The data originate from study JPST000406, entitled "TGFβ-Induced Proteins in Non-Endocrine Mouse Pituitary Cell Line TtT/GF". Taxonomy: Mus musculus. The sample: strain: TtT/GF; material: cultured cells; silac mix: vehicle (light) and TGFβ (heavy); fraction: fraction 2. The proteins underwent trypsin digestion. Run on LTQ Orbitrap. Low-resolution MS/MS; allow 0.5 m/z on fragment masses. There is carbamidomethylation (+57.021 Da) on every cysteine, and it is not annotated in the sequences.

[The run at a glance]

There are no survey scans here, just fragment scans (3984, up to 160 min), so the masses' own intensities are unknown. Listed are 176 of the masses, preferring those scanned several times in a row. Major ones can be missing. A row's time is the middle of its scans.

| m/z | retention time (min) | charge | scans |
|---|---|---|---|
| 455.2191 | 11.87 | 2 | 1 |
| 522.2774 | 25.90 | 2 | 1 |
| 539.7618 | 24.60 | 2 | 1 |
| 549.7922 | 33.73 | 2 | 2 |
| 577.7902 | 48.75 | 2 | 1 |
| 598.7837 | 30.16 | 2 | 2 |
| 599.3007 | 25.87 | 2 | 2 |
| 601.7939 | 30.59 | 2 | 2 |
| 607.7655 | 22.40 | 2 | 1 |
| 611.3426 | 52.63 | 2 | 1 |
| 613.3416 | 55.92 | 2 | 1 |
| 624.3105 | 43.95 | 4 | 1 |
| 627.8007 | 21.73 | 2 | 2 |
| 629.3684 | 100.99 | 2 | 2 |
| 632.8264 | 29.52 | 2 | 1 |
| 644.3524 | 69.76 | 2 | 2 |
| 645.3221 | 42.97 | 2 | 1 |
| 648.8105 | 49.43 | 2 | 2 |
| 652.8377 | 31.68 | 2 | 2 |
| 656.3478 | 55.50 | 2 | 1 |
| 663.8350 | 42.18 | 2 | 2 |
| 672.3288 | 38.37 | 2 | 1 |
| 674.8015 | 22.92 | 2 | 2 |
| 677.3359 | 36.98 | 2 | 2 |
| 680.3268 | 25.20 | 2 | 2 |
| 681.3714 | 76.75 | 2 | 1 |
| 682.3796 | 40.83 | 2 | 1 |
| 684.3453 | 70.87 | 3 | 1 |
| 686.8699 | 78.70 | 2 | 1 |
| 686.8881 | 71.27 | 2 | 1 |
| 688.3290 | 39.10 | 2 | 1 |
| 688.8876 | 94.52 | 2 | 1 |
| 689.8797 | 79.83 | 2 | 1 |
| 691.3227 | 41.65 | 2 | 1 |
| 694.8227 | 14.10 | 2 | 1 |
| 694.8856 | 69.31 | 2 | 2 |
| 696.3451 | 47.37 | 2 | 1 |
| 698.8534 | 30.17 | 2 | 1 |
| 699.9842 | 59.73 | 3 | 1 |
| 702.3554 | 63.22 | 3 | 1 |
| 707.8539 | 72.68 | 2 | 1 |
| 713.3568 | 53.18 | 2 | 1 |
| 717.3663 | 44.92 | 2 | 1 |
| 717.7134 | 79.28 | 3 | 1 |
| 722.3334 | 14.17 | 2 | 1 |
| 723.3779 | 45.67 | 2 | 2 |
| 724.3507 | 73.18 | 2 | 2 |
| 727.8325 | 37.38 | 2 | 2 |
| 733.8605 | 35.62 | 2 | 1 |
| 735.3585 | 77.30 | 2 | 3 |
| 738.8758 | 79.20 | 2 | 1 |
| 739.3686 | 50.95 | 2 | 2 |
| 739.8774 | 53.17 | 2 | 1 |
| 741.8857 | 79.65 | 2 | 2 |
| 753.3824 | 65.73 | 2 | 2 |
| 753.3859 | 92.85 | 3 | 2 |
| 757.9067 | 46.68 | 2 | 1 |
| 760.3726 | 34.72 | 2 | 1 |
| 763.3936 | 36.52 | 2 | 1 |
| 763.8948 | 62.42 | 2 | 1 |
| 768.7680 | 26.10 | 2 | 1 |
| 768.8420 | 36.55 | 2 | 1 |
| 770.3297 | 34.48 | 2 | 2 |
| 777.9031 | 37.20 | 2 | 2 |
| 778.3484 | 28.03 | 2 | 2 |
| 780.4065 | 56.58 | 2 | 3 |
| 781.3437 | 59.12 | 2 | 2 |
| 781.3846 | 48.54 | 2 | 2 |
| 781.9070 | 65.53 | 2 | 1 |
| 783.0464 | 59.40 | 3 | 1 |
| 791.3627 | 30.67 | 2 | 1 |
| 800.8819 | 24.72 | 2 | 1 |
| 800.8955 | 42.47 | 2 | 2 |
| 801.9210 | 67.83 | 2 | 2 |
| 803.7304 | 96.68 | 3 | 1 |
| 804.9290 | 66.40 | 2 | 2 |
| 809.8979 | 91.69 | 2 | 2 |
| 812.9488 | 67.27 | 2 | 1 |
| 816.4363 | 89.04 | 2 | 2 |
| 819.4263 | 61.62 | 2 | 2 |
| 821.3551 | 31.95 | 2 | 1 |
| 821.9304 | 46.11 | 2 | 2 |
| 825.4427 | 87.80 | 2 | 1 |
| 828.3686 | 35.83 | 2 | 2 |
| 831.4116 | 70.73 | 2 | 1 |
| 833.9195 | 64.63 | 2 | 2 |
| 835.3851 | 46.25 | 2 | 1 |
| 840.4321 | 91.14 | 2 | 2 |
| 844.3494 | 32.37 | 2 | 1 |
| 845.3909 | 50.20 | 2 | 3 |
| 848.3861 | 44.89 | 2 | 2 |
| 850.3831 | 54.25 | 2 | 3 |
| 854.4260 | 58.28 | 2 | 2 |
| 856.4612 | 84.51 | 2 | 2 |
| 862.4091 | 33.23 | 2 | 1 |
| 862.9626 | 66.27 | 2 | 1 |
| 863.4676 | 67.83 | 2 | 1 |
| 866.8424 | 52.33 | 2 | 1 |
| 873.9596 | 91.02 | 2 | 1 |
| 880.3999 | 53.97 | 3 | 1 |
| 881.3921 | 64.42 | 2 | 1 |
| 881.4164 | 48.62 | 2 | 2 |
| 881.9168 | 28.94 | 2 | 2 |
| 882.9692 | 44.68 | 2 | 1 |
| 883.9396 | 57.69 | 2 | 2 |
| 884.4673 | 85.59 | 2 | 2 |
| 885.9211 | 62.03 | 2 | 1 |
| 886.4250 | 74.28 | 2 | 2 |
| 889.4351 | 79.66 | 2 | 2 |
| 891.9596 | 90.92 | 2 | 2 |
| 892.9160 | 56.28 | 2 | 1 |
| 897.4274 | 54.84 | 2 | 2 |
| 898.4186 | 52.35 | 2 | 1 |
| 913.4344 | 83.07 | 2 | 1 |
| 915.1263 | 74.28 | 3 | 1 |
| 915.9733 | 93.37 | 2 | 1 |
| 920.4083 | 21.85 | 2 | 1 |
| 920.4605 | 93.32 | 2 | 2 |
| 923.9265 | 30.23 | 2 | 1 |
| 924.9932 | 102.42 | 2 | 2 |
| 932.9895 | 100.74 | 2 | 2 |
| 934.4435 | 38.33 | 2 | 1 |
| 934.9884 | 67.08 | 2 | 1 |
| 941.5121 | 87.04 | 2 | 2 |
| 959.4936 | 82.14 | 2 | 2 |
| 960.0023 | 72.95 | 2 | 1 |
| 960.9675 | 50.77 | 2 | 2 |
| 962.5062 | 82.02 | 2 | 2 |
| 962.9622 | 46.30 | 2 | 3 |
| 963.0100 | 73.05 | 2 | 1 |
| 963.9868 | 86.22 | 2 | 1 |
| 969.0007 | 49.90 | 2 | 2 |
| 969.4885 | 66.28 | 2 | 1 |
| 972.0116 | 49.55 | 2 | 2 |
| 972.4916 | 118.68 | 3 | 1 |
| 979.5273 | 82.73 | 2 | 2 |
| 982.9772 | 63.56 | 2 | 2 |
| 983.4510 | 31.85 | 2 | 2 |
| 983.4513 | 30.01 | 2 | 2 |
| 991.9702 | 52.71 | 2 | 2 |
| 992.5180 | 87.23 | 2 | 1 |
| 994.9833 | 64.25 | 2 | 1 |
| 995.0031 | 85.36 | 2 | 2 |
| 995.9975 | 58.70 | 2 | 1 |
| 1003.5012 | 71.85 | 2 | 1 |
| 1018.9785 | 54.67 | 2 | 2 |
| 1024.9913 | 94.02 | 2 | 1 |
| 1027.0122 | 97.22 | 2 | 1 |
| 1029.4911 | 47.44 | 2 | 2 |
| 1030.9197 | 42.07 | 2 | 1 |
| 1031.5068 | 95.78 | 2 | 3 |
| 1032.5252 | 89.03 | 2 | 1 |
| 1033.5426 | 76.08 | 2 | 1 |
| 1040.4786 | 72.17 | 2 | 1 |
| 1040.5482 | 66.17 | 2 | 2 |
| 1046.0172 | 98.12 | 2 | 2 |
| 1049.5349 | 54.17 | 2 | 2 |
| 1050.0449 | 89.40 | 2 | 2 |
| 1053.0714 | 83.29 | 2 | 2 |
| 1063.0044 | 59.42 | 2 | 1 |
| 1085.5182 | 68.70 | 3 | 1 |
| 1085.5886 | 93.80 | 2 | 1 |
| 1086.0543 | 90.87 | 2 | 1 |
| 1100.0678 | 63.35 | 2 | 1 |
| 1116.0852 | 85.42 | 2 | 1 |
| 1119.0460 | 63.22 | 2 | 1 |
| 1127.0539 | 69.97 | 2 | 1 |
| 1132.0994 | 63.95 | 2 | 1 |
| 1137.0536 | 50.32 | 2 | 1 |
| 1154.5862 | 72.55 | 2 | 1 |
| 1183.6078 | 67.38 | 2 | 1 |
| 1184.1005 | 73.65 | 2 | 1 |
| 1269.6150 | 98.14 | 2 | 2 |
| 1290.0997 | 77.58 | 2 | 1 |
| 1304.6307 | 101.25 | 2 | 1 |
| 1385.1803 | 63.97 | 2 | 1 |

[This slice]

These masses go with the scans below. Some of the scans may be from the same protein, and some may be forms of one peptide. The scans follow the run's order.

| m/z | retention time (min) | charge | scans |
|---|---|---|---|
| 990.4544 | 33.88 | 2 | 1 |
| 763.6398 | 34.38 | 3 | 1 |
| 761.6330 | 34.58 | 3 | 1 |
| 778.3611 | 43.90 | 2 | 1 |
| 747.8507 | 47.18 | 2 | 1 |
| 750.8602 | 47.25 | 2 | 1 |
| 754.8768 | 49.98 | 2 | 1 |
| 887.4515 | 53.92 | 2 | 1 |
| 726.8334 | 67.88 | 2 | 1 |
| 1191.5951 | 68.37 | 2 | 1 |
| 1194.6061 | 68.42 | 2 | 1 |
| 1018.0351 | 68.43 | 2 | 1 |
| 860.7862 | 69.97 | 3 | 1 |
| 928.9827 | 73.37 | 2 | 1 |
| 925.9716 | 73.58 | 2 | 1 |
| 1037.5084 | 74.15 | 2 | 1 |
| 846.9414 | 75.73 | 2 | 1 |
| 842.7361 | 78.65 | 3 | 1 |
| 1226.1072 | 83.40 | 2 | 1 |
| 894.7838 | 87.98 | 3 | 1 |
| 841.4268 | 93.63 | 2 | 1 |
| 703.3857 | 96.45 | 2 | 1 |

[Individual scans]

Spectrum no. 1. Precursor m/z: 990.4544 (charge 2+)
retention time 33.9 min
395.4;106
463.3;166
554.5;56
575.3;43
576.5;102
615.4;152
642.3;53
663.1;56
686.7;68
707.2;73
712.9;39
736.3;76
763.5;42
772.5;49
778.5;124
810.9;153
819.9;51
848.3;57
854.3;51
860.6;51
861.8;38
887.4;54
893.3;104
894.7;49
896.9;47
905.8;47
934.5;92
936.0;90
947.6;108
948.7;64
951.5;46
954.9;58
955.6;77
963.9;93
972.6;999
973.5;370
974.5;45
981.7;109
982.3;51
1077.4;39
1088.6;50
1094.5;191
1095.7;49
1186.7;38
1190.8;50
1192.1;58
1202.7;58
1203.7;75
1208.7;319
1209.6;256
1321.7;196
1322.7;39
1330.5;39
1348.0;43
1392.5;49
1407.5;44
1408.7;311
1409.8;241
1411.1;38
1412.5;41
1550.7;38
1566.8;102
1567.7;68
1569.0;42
Peptide: IGGDAGTSLNSNDYGYGGQK[Label:13C(6)]
Certainty: confident
Source protein: Far upstream element-binding protein 1 (Fubp1, Q91WJ8)
Fragment matches: 1208.7 y11, 1408.7 y13, 1209.6 y11 isotope, 1409.8 y13 isotope, 1321.7 y12, 1094.5 y10, 615.4 y6, 778.5 y7, 981.7 parent-H2O^2, 395.4 y4, 893.3 y8, 1566.8 y15, 955.6 b11-H2O, 1202.7 b13, 642.3 b8-NH3, 1095.7 y10 isotope, 772.5 b9, 1322.7 y12 isotope

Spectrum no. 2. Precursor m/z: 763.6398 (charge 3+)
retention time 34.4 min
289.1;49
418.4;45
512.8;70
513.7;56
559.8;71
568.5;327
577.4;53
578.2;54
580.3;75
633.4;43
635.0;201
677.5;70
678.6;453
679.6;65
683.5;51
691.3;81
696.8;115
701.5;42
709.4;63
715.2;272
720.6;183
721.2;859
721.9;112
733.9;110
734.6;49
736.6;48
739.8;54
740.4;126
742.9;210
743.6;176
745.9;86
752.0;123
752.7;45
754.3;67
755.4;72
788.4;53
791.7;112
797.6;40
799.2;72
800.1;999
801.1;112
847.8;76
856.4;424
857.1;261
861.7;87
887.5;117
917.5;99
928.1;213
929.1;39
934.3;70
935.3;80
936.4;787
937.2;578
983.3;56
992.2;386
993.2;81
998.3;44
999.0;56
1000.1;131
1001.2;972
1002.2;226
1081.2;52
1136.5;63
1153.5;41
Peptide: AGCECLNESDEHGFDNCLR[Label:13C(6)]
Certainty: confident
Source protein: Thioredoxin-like protein 1 (Txnl1, Q8CDN6)
Fragment matches: 800.1 y13^2, 1001.2 y16^2, 721.2 y17^3 or b13-H2O^2, 936.4 y15^2, 678.6 y11^2, 856.4 y14^2, 568.5 y4 or b10^2, 742.9 y12^2, 635.0 y10^2, 887.5 y7, 861.7 b15^2, 691.3 b6, 559.8 b10-H2O^2, 934.3 b8, 512.8 y8^2, 1136.5 b10, 578.2 b5, 577.4 y9^2, 683.5 y5, 289.1 b3, 998.3 b17^2, 633.4 b11^2, 1153.5 y9

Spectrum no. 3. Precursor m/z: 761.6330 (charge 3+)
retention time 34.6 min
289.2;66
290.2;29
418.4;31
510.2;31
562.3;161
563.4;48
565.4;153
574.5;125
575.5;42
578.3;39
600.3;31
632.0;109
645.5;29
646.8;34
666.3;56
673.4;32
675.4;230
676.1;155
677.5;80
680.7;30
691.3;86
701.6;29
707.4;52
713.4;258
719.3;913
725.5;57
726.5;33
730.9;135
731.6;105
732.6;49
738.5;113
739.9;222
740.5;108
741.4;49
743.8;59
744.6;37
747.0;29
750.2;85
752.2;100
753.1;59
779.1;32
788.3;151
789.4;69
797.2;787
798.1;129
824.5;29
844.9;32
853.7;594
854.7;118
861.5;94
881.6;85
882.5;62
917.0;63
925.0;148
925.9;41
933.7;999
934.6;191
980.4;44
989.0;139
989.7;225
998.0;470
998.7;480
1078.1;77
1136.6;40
Compared with scan 2, this peptide measures about 6.02 Da lighter. Shared peaks include that scan's b3, b5, b6, b10, b15^2 and b17^2. Moved by the same mass, divided by the ion's charge: that scan's y5 to 677.5, y7 to 881.6, y9^2 to 574.5, y10^2 to 632.0, y11^2 to 675.4.
Peptide: AGCECLNESDEHGFDNCLR
Certainty: confident
Source protein: Thioredoxin-like protein 1 (Txnl1, Q8CDN6)
Fragment matches: 933.7 y15^2, 719.3 y17^3, 797.2 y13^2, 853.7 y14^2, 998.7 b17^2, 998.0 y16^2, 675.4 y11^2, 739.9 y12^2, 562.3 y4, 565.4 y9-H2O^2, 989.0 y16-H2O^2, 574.5 y9^2, 632.0 y10^2, 861.5 b15^2, 691.3 b6, 881.6 y7, 677.5 y5, 1078.1 y17^2, 289.2 b3, 563.4 y4 isotope, 1136.6 b10, 578.3 b5, 824.5 y6

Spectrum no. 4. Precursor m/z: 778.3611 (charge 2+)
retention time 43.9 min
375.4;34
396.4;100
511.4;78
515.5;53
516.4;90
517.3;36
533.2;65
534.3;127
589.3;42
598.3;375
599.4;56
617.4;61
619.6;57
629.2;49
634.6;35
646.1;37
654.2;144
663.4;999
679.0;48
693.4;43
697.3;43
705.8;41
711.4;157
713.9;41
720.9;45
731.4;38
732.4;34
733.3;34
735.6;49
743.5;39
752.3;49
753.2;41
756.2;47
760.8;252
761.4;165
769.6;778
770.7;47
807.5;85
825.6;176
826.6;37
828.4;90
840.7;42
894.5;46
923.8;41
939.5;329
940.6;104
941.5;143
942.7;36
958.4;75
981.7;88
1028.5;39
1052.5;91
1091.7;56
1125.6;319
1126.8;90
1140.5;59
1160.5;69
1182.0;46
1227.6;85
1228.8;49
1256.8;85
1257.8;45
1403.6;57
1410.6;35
Peptide: LGEMWNNLSDNEK[Label:13C(6)]
Certainty: confident
Source protein: High mobility group protein B3 (Hmgb3, O54879)
Fragment matches: 769.6 parent-H2O^2, 598.3 y5, 939.5 y8, 1125.6 y9, 825.6 y7, 711.4 y6, 941.5 b8-NH3, 396.4 y3, 828.4 b7-NH3, 1126.8 y9 isotope, 807.5 y7-H2O, 1256.8 y10 or b11-H2O, 511.4 y4, 958.4 b8, 1160.5 b10, 617.4 b5, 1403.6 b12, 589.3 a5, 1028.5 b9-NH3, 731.4 b6, 826.6 y7 isotope, 942.7 b8-NH3 isotope

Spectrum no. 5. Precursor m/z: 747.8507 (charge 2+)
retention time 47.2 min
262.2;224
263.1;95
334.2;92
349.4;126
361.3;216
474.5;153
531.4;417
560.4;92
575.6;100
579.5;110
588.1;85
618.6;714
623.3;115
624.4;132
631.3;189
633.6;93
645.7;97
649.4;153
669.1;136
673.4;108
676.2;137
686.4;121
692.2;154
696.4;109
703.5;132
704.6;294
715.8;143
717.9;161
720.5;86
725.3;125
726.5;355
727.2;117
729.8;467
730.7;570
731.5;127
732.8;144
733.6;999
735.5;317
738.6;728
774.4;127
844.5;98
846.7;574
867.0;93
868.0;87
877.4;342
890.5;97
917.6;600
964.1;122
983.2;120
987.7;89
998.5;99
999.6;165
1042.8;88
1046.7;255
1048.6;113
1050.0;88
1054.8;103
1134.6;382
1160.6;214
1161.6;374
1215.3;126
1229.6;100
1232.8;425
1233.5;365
Peptide: MMADEALDSGLVSR
Certainty: confident
Source protein: Delta(3,5)-Delta(2,4)-dienoyl-CoA isomerase, mitochondrial (Ech1, O35459)
Fragment matches: 733.6 y7, 738.6 parent-H2O^2, 618.6 y6, 917.6 y9, 846.7 y8, 1232.8 y12, 531.4 y5, 1134.6 b11, 1161.6 y11, 1233.5 b12, 877.4 b8, 1046.7 y10, 262.2 y2, 361.3 y3, 631.3 b6-H2O, 649.4 b6, 474.5 y4, 560.4 b5-H2O, 334.2 b3

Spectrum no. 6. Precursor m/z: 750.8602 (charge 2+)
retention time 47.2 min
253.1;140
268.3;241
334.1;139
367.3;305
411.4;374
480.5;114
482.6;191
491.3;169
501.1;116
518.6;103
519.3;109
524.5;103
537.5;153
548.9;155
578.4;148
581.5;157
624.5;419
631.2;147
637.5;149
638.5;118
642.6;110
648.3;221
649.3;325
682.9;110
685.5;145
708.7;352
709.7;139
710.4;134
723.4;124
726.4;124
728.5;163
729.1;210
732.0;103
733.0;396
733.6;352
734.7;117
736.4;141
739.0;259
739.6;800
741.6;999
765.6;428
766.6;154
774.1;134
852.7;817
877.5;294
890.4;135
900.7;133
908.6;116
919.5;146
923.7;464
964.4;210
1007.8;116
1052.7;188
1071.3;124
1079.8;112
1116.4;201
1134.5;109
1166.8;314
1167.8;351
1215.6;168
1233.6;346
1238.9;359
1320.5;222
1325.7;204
Compared with scan 5, this peptide measures about 6.02 Da heavier. Shared peaks include scan 5's b3, b6, b8, b11 and b12. Shifted by that mass: scan 5's y2 to 268.3, y3 to 367.3, y4 to 480.5, y5 to 537.5, y6 to 624.5.
Peptide: MMADEALDSGLVSR[Label:13C(6)]
Certainty: confident
Source protein: Delta(3,5)-Delta(2,4)-dienoyl-CoA isomerase, mitochondrial (Ech1, O35459)
Fragment matches: 741.6 parent-H2O^2, 852.7 y8, 739.6 y7, 923.7 y9, 624.5 y6, 1238.9 y12, 1167.8 y11, 1233.6 b12, 649.3 b6, 367.3 y3, 877.5 b8, 268.3 y2, 1320.5 b13, 964.4 b9, 1052.7 y10, 1215.6 b12-H2O, 537.5 y5, 578.4 b5, 631.2 b6-H2O, 685.5 y13^2, 334.1 b3, 480.5 y4, 1134.5 b11

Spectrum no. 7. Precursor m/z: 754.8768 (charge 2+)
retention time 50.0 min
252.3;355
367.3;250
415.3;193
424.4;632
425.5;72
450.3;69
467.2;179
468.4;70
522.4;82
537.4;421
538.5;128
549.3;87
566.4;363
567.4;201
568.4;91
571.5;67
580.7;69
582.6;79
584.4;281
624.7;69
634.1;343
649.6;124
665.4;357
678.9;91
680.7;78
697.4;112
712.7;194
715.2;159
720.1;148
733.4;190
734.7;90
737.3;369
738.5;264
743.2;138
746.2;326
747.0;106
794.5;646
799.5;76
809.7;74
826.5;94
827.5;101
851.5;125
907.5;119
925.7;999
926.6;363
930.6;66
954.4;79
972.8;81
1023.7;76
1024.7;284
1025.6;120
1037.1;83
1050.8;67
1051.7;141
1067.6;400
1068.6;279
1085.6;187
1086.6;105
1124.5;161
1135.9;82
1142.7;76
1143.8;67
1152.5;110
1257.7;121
Peptide: ELNQVMEQLGDAR[Label:13C(6)]
Certainty: confident
Source protein: Structural maintenance of chromosomes protein 1A (Smc1a, Q9CU62)
Fragment matches: 925.7 y8, 794.5 y7, 424.4 y4, 537.4 y5, 1067.6 b9-H2O, 566.4 b5-H2O, 926.6 y8 isotope, 665.4 y6, 252.3 y2, 634.1 y11^2, 746.2 parent-H2O^2, 1024.7 y9, 584.4 b5, 367.3 y3, 1085.6 b9, 467.2 b4-H2O, 1124.5 b10-H2O, 715.2 b6, 538.5 y5 isotope, 1257.7 b11, 1025.6 y9 isotope, 907.5 y8-H2O, 697.4 b6-H2O, 1152.5 y10, 1086.6 b9 isotope, 827.5 b7-NH3, 826.5 b7-H2O, 972.8 b8, 954.4 b8-H2O, 1142.7 b10, 425.5 y4 isotope, 1143.8 b10 isotope

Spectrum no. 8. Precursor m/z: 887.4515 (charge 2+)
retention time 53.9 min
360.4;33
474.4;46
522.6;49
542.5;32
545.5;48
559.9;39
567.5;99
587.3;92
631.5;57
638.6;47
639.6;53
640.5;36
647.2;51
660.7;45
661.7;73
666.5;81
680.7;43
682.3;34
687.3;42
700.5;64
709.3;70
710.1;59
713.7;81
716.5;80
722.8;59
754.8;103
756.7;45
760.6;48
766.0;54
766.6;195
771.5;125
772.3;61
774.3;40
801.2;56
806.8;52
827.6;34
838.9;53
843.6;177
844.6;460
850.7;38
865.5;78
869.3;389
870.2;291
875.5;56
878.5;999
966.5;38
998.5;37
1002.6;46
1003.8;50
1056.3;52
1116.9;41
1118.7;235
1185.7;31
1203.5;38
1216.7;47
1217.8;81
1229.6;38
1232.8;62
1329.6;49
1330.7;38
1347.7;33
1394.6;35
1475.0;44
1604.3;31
Peptide: ELLSNVDQDVHELEK[Label:13C(6)]
Certainty: confident
Source protein: Rho guanine nucleotide exchange factor 2 (Arhgef2, Q60875)
Fragment matches: 878.5 parent-H2O^2, 1118.7 y9, 766.6 y13^2, 771.5 b7, 666.5 y11^2, 1217.8 y10, 1232.8 b11-H2O, 772.3 b7 isotope, 875.5 y7, 639.6 b6-NH3, 1003.8 y8, 760.6 y6, 638.6 b6-H2O, 559.9 y9^2

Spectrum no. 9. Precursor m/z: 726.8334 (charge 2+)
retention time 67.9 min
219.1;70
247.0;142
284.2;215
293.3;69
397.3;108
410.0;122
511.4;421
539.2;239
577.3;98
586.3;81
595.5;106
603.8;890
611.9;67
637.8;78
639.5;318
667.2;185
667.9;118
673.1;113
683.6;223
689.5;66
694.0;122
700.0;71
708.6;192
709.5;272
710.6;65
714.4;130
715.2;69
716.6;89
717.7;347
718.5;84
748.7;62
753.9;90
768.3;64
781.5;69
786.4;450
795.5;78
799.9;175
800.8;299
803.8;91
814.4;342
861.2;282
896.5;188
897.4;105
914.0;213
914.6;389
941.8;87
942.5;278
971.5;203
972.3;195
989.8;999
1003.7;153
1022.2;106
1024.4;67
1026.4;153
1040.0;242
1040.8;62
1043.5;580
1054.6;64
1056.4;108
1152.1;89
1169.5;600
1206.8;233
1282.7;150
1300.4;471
Peptide: DMYEQFQNIMK[Label:13C(6)]
Certainty: confident
Source protein: Signal recognition particle subunit SRP54 (Srp54, P14576)
Fragment matches: 603.8 y9^2, 1169.5 b9, 1043.5 y8, 1300.4 b10, 786.4 y6, 511.4 y4, 914.6 y7, 717.7 parent-H2O^2, 814.4 b6, 639.5 y5, 942.5 b7, 539.2 b4, 1206.8 y9, 284.2 y2, 667.2 b5, 247.0 b2, 410.0 b3, 1056.4 b8, 397.3 y3, 219.1 a2, 768.3 y6-H2O

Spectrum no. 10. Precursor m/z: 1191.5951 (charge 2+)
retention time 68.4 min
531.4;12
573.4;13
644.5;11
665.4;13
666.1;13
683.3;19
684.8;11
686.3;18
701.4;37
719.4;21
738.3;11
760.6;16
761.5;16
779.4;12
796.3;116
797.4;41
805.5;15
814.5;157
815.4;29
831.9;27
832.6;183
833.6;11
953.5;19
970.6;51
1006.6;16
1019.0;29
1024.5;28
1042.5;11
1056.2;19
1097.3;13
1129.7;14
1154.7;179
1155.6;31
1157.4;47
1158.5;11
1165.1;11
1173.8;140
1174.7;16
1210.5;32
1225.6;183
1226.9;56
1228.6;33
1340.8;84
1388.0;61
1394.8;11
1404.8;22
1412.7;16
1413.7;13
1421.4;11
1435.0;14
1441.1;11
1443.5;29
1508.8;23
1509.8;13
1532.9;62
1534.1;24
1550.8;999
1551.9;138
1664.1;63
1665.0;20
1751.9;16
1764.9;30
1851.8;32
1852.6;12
Peptide: AAEQMSTLPIDAPSPLENLEQK
Certainty: confident
Source protein: Microtubule-associated protein 4 (Map4, P27546)
Fragment matches: 1550.8 y14, 832.6 b8 or y15^2, 1225.6 y11, 1154.7 y10, 814.5 b8-H2O, 1551.9 y14 isotope, 1340.8 y12, 1664.1 y15, 1532.9 y14-H2O, 970.6 y8, 1157.4 b11, 701.4 b7-H2O, 1228.6 b12, 1851.8 y17, 1210.5 b12-H2O, 1155.6 y10 isotope, 1764.9 y16, 1024.5 b10-H2O, 1534.1 y14-H2O isotope, 719.4 b7, 1665.0 y15 isotope, 1852.6 y17 isotope, 1158.5 b11 isotope

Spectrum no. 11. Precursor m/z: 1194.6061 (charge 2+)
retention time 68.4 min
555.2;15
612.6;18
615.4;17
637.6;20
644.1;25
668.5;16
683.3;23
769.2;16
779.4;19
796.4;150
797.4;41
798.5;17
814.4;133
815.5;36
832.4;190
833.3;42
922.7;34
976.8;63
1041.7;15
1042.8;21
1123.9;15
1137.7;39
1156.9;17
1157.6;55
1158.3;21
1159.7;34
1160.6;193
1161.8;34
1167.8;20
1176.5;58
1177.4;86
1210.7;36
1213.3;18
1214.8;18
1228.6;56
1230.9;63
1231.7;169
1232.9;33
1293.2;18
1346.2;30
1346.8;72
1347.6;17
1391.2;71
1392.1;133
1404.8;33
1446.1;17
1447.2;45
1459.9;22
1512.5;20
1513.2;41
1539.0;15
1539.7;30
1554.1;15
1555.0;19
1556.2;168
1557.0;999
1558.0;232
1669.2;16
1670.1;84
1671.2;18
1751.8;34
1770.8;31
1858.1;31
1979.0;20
Compared with scan 10, this peptide measures about 6.02 Da heavier. Shared peaks include scan 10's b11 and b12. Shifted by that mass: scan 10's y8 to 976.8, y10 to 1160.6, y11 to 1231.7, y12 to 1346.8, y14 to 1557.0.
Peptide: AAEQMSTLPIDAPSPLENLEQK[Label:13C(6)]
Certainty: confident
Source protein: Microtubule-associated protein 4 (Map4, P27546)
Fragment matches: 1557.0 y14, 1558.0 y14 isotope, 1160.6 y10, 832.4 b8, 1231.7 y11, 814.4 b8-H2O, 1670.1 y15, 1346.8 y12, 976.8 y8, 1228.6 b12, 1157.6 b11, 833.3 b8 isotope, 1210.7 b12-H2O, 1751.8 b17, 1232.9 y11 isotope, 1858.1 y17, 1459.9 y13, 1042.8 b10, 1979.0 b19, 1671.2 y15 isotope, 1347.6 y12 isotope

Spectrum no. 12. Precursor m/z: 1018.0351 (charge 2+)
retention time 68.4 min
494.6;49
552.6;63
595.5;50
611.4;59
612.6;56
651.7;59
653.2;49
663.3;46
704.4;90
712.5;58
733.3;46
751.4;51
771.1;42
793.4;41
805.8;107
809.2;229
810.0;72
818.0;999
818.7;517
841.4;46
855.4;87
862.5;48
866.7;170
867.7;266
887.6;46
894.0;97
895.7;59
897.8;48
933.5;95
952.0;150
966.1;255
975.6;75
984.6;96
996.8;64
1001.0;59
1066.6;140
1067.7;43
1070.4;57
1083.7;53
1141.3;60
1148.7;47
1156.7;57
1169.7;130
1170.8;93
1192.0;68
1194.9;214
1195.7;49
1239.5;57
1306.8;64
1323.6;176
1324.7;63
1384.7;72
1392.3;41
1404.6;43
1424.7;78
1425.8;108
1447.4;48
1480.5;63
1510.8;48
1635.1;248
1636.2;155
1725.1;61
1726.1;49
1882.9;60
Peptide: GEDVPLTEQTVSQVLQSAK[Label:13C(6)]
Certainty: confident
Source protein: Coatomer subunit zeta-1 (Copz1, P61924)
Fragment matches: 818.0 y15^2, 867.7 y16^2, 1635.1 y15, 809.2 y15-H2O^2, 1194.9 y11, 1323.6 y12, 866.7 y8, 1636.2 y15 isotope, 1066.6 y10, 1169.7 b11, 1170.8 b11 isotope, 1384.7 b13, 1306.8 y12-NH3, 1324.7 y12 isotope, 552.6 y5, 1725.1 b16, 1882.9 b18, 611.4 b6, 712.5 b7, 1070.4 b10, 1195.7 y11 isotope, 1726.1 b16 isotope, 841.4 b8, 1067.7 y10 isotope

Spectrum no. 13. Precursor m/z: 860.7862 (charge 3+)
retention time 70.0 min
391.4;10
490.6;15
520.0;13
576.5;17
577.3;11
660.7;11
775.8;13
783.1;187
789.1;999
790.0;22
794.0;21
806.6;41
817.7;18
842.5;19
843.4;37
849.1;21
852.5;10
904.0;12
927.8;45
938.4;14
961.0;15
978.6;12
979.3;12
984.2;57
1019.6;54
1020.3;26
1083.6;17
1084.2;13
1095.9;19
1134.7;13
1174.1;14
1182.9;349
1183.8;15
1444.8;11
Peptide: SEPTQALELTEDDIK[Label:13C(6)]EDGIVPLR[Label:13C(6)]
Certainty: confident
Source protein: Thioredoxin-like protein 1 (Txnl1, Q8CDN6)
Fragment matches: 789.1 y21^3, 1182.9 y21^2, 783.1 y21-H2O^3 or y21-NH3^3, 984.2 y17^2, 1019.6 y18^2, 927.8 y16^2, 806.6 y14^2

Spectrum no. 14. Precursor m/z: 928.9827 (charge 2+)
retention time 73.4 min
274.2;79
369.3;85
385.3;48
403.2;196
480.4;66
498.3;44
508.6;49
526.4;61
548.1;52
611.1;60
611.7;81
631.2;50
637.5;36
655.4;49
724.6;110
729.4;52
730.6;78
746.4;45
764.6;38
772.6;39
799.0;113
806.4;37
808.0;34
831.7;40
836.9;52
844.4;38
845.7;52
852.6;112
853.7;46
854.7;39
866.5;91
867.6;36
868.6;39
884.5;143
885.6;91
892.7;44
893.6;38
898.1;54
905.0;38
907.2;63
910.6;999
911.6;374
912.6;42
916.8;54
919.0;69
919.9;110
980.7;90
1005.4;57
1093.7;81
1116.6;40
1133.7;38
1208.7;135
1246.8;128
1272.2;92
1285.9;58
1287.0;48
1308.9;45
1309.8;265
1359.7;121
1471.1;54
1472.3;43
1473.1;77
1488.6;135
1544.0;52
Peptide: LEAAYTDLQQILESEK[Label:13C(6)]
Certainty: confident
Source protein: Tubulin-specific chaperone A (Tbca, P48428)
Fragment matches: 1309.8 y11, 1208.7 y10, 1246.8 b11, 799.0 y14-H2O^2, 852.6 y7, 724.6 y6, 919.9 parent-H2O^2, 980.7 y8, 369.3 y3, 1093.7 y9, 480.4 y4-H2O, 1544.0 y13, 655.4 y11^2, 385.3 b4, 853.7 y7 isotope, 746.4 b7-H2O, 498.3 y4, 1116.6 b10-NH3, 772.6 y13^2, 1133.7 b10, 808.0 y14^2

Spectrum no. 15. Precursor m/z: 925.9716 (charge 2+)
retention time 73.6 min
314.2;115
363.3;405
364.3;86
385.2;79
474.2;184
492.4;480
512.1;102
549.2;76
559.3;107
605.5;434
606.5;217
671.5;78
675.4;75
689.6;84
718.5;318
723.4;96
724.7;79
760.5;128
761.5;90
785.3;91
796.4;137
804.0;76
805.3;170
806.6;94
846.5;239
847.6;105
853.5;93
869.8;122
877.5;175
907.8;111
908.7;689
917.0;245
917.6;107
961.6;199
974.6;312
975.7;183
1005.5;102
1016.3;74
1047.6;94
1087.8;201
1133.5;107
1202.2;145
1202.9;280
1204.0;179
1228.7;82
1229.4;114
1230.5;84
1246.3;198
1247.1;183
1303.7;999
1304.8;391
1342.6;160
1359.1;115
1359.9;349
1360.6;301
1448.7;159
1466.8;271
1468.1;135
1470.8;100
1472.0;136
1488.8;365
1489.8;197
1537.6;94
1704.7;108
Relative to scan 14, this peptide measures about 6.02 Da lighter. The peaks in common include scan 14's b4. Moved by the same mass: scan 14's y3 to 363.3, y4 to 492.4, y6 to 718.5, y7 to 846.5, y8 to 974.6.
Peptide: LEAAYTDLQQILESEK
Certainty: confident
Source protein: Tubulin-specific chaperone A (Tbca, P48428)
Fragment matches: 1303.7 y11, 492.4 y4, 605.5 y5, 363.3 y3, 1304.8 y11 isotope, 1488.8 b13, 1359.9 b12, 718.5 y6, 974.6 y8, 1466.8 y12, 917.0 parent-H2O^2, 846.5 y7, 606.5 y5 isotope, 1087.8 y9, 1489.8 b13 isotope, 975.7 y8 isotope, 877.5 b8, 869.8 y15^2, 314.2 b3, 847.6 y7 isotope, 1005.5 b9, 1470.8 b13-H2O, 364.3 y3 isotope, 1228.7 b11-H2O, 385.2 b4

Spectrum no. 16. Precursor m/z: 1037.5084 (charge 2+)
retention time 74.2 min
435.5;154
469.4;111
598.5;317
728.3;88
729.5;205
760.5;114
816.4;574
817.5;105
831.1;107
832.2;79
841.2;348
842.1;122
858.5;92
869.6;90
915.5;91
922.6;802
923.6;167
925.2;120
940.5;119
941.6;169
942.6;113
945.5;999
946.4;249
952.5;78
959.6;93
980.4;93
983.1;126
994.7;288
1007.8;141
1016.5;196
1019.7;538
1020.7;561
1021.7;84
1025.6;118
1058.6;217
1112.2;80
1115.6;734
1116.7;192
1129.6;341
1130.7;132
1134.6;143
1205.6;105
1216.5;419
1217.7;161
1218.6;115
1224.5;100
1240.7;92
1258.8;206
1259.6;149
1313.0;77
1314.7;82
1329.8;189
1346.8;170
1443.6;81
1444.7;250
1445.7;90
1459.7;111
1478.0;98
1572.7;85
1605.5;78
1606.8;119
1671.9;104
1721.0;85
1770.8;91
Peptide: LLQFQDLTGIESMEQCR[Label:13C(6)]
Certainty: confident
Source protein: FAS-associated factor 2 (Faf2, Q3TDN2)
Fragment matches: 945.5 y7, 1115.6 y9, 816.4 y6, 1216.5 y10, 1129.6 b10, 598.5 y4, 1444.7 y12, 946.4 y7 isotope, 1058.6 y8, 1258.8 b11, 729.5 y5, 1016.5 b9, 1116.7 y9 isotope, 1329.8 y11, 941.6 b8-H2O, 1217.7 y10 isotope, 1259.6 b11 isotope, 1130.7 b10 isotope, 942.6 b8-H2O isotope, 1459.7 b13-NH3, 469.4 y3, 817.5 y6 isotope, 959.6 b8, 858.5 b7, 1240.7 b11-H2O, 1445.7 y12 isotope, 728.3 b6-NH3, 1572.7 y13

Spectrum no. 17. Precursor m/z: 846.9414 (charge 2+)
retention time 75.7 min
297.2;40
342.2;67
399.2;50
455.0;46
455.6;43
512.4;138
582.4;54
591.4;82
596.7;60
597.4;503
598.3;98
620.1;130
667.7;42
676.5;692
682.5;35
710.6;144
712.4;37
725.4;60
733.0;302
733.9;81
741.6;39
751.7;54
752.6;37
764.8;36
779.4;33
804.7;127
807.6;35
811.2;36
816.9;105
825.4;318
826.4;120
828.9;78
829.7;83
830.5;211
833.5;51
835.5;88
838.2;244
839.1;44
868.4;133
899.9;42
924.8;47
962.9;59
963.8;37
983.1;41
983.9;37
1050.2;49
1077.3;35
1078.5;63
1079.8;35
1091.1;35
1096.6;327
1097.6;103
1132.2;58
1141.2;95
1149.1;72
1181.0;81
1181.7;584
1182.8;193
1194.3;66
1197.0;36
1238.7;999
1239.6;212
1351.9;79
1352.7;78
Peptide: DLLLGPCVDLPMTSR[Label:13C(6)]
Certainty: confident
Source protein: Rho guanine nucleotide exchange factor 2 (Arhgef2, Q60875)
Fragment matches: 1238.7 y11, 676.5 y12^2, 1181.7 y10, 597.4 y5, 1096.6 b10, 825.4 y7, 733.0 y13^2, 838.2 parent-H2O^2, 1239.6 y11 isotope, 1182.8 y10 isotope, 710.6 y6, 512.4 b5, 868.4 b8, 620.1 y11^2, 826.4 y7 isotope, 1097.6 b10 isotope, 598.3 y5 isotope, 591.4 b6-H2O or y10^2, 1351.9 y12, 342.2 b3, 1078.5 b10-H2O, 807.6 y7-H2O

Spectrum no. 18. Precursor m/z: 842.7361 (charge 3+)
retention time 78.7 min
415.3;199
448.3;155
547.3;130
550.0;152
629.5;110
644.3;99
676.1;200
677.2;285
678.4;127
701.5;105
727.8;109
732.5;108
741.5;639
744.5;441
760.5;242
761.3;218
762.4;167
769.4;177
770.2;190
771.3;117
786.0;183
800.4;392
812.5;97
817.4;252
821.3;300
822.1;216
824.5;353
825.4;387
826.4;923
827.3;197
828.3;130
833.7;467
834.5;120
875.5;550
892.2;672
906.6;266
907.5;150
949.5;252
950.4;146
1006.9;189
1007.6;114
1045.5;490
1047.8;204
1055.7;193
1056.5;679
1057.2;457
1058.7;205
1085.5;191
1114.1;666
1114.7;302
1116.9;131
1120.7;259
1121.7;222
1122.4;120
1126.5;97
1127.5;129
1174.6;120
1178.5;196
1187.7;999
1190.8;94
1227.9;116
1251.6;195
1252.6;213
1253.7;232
Peptide: TVLSANADHMAQIEGLMDDVDFK[Label:13C(6)]
Certainty: confident
Source protein: Hypoxia up-regulated protein 1 (Hyou1, Q9JKR6)
Fragment matches: 1187.7 b22^2, 826.4 b16^2, 1056.5 b20^2, 892.2 b17^2, 1114.1 b21^2, 741.5 b14^2, 875.5 y7, 1045.5 y9, 744.5 y6, 677.2 b13^2, 949.5 b18^2, 415.3 y3, 770.2 b15^2, 1174.6 y10, 629.5 y5, 644.3 y11^2

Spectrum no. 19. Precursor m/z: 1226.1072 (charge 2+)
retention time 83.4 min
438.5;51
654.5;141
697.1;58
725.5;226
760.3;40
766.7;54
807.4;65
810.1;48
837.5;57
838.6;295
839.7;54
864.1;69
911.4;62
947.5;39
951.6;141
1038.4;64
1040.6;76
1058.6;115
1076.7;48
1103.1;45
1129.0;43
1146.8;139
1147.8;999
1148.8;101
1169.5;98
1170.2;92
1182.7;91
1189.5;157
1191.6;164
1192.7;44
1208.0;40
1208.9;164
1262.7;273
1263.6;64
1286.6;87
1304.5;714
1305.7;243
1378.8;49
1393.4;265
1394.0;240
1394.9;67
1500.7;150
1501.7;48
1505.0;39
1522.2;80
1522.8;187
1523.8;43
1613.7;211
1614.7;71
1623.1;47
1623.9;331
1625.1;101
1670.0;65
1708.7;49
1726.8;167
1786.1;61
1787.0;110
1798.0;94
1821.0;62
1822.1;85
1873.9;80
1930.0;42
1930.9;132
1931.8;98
Peptide: IPFYGSYTEMDPVIIASEGVEK[Label:13C(6)]
Certainty: confident
Source protein: Signal recognition particle subunit SRP54 (Srp54, P14576)
Fragment matches: 1147.8 y11, 1304.5 b11, 1623.9 y15, 838.6 y8, 1262.7 y12, 1305.7 b11 isotope, 1394.0 y13, 725.5 y7, 1613.7 b14, 1522.8 y14, 1726.8 b15, 1189.5 b10, 1500.7 b13, 951.6 y9, 654.5 y6, 1930.9 y18, 1058.6 b9, 1787.0 y16, 1148.8 y11 isotope, 1931.8 y18 isotope, 1169.5 y21^2, 1798.0 b16, 1286.6 b11-H2O, 1873.9 y17, 1040.6 b9-H2O, 1614.7 b14 isotope, 1394.9 y13 isotope, 1263.6 y12 isotope, 911.4 b8-H2O, 839.7 y8 isotope, 438.5 y4, 1708.7 b15-H2O, 1501.7 b13 isotope, 1523.8 y14 isotope, 1505.0 y14-H2O

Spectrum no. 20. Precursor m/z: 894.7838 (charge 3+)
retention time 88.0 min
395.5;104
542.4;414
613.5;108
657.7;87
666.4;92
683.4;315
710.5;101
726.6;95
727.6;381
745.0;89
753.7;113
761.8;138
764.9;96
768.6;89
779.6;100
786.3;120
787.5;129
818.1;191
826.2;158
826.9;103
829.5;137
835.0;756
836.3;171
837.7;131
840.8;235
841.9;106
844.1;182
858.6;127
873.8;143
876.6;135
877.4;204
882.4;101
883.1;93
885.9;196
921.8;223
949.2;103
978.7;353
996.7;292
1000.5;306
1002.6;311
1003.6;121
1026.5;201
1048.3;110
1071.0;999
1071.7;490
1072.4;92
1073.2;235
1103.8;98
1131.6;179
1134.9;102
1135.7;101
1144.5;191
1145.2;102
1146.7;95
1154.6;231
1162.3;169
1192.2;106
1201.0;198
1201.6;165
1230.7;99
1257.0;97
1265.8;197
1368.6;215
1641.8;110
Peptide: AVENPTATEIQDVCSAVGLNAFLEK[Label:13C(6)]
Certainty: confident
Source protein: Signal recognition particle 19 kDa protein (Srp19, Q9D7A6)
Fragment matches: 1071.0 b21^2, 835.0 b16-H2O^2, 542.4 y4, 727.6 y6, 978.7 b19^2, 683.4 b7, 1000.5 y18^2, 996.7 y9, 840.8 y7, 1154.6 b11 or y11, 1368.6 b13, 1026.5 b10, 1201.0 b23^2, 1265.8 b24^2, 885.9 y16^2, 1144.5 b22^2, 844.1 b16^2, 613.5 y5, 841.9 y7 isotope, 1192.2 y22^2 or b23-H2O^2, 395.5 y3, 710.5 y6-NH3, 1257.0 y23^2 or b24-H2O^2, 764.9 y14^2 or b14^2, 666.4 b7-NH3

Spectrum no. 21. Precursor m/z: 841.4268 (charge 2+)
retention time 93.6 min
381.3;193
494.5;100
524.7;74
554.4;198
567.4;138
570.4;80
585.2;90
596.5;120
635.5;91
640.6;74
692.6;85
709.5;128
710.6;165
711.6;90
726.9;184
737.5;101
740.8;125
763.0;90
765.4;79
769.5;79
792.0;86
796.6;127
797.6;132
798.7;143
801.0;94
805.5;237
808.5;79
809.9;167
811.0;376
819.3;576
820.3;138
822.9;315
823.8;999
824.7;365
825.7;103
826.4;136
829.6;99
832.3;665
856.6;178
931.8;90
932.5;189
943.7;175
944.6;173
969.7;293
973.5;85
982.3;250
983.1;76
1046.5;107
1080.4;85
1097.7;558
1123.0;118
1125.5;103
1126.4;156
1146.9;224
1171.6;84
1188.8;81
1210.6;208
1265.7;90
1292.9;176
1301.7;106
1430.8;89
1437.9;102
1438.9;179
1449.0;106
Peptide: EDQVIQLM[Oxidation]NTIFSK
Certainty: confident
Source protein: Dolichyl-diphosphooligosaccharide--protein glycosyltransferase subunit 2 (Rpn2, Q9DBG6)
Fragment matches: 832.3 parent-H2O^2, 1097.7 y9, 969.7 y8, 1210.6 y10, 381.3 y3, 856.6 y7, 567.4 b5-H2O, 826.4 b7, 709.5 y6, 1301.7 b11, 1437.9 y12, 494.5 y4, 585.2 b5, 1430.8 b12-H2O, 973.5 b8, 1171.6 b10-NH3, 1188.8 b10, 808.5 b7-H2O

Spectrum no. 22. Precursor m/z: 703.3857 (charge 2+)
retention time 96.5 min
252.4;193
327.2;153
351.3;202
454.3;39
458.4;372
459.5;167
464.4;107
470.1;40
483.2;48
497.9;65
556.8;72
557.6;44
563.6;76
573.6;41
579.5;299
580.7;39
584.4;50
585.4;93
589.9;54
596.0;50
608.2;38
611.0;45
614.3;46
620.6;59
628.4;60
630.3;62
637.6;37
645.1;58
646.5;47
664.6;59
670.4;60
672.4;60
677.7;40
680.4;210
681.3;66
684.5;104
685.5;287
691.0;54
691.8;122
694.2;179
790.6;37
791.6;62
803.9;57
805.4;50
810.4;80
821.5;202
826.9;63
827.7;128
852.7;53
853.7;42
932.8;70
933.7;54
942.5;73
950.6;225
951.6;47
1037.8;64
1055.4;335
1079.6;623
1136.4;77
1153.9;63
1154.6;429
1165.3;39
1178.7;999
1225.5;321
Peptide: NIVEEIEDLVAR[Label:13C(6)]
Certainty: confident
Source protein: Dolichyl-diphosphooligosaccharide--protein glycosyltransferase subunit 2 (Rpn2, Q9DBG6)
Fragment matches: 1178.7 y10, 1079.6 y9, 1154.6 b10, 1055.4 b9, 1225.5 b11, 579.5 y5, 950.6 y8, 680.4 b6-H2O, 351.3 y3, 821.5 y7, 252.4 y2, 694.2 parent-H2O^2, 327.2 b3, 827.7 b7, 464.4 y4, 585.4 b5, 810.4 b7-NH3, 942.5 b8, 589.9 y10^2, 646.5 y11^2, 951.6 y8 isotope, 580.7 y5 isotope

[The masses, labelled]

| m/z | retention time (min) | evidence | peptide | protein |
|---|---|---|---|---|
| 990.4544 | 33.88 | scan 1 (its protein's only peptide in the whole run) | IGGDAGTSLNSNDYGYGGQK[Label:13C(6)] | Fubp1 (rests on one peptide) |
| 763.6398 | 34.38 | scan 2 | AGCECLNESDEHGFDNCLR[Label:13C(6)] | Txnl1 |
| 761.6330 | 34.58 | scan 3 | AGCECLNESDEHGFDNCLR | Txnl1 |
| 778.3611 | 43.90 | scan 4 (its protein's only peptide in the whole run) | LGEMWNNLSDNEK[Label:13C(6)] | Hmgb3 (rests on one peptide) |
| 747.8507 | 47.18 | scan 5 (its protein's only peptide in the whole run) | MMADEALDSGLVSR | Ech1 (rests on one peptide) |
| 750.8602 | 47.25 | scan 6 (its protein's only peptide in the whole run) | MMADEALDSGLVSR[Label:13C(6)] | Ech1 (rests on one peptide) |
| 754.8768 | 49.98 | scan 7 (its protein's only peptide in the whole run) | ELNQVMEQLGDAR[Label:13C(6)] | Smc1a (rests on one peptide) |
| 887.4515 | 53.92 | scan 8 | ELLSNVDQDVHELEK[Label:13C(6)] | Arhgef2 |
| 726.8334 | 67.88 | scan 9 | DMYEQFQNIMK[Label:13C(6)] | Srp54 |
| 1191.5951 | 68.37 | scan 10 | AAEQMSTLPIDAPSPLENLEQK | Map4 |
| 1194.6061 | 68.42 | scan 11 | AAEQMSTLPIDAPSPLENLEQK[Label:13C(6)] | Map4 |
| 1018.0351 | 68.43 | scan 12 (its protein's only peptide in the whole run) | GEDVPLTEQTVSQVLQSAK[Label:13C(6)] | Copz1 (rests on one peptide) |
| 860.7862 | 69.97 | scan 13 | SEPTQALELTEDDIK[Label:13C(6)]EDGIVPLR[Label:13C(6)] | Txnl1 |
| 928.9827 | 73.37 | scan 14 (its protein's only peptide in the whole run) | LEAAYTDLQQILESEK[Label:13C(6)] | Tbca (rests on one peptide) |
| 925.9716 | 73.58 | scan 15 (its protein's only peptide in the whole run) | LEAAYTDLQQILESEK | Tbca (rests on one peptide) |
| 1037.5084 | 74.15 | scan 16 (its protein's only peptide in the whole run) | LLQFQDLTGIESMEQCR[Label:13C(6)] | Faf2 (rests on one peptide) |
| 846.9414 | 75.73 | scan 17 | DLLLGPCVDLPMTSR[Label:13C(6)] | Arhgef2 |
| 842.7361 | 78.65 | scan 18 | TVLSANADHMAQIEGLMDDVDFK[Label:13C(6)] | Hyou1 |
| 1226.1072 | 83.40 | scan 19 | IPFYGSYTEMDPVIIASEGVEK[Label:13C(6)] | Srp54 |
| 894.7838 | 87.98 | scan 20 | AVENPTATEIQDVCSAVGLNAFLEK[Label:13C(6)] | Srp19 |
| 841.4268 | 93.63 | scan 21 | EDQVIQLM[Oxidation]NTIFSK | Rpn2 |
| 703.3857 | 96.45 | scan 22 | NIVEEIEDLVAR[Label:13C(6)] | Rpn2 |

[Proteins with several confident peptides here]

- Scans 2, 3 and 13: 2 peptides of Thioredoxin-like protein 1 (Txnl1, Q8CDN6). These scans cover residues 133-151 and 212-234 of its 289 residues.
- Scans 8 and 17: 2 peptides of Rho guanine nucleotide exchange factor 2 (Arhgef2, Q60875). These scans cover residues 425-439 and 668-682 of its 985 residues.
- Scans 9 and 19: 2 peptides of Signal recognition particle subunit SRP54 (Srp54, P14576). These scans cover residues 157-178 and 331-341 of its 504 residues.
- Scans 21 and 22: 2 peptides of Dolichyl-diphosphooligosaccharide--protein glycosyltransferase subunit 2 (Rpn2, Q9DBG6). These scans cover residues 179-190 and 230-243 of its 631 residues.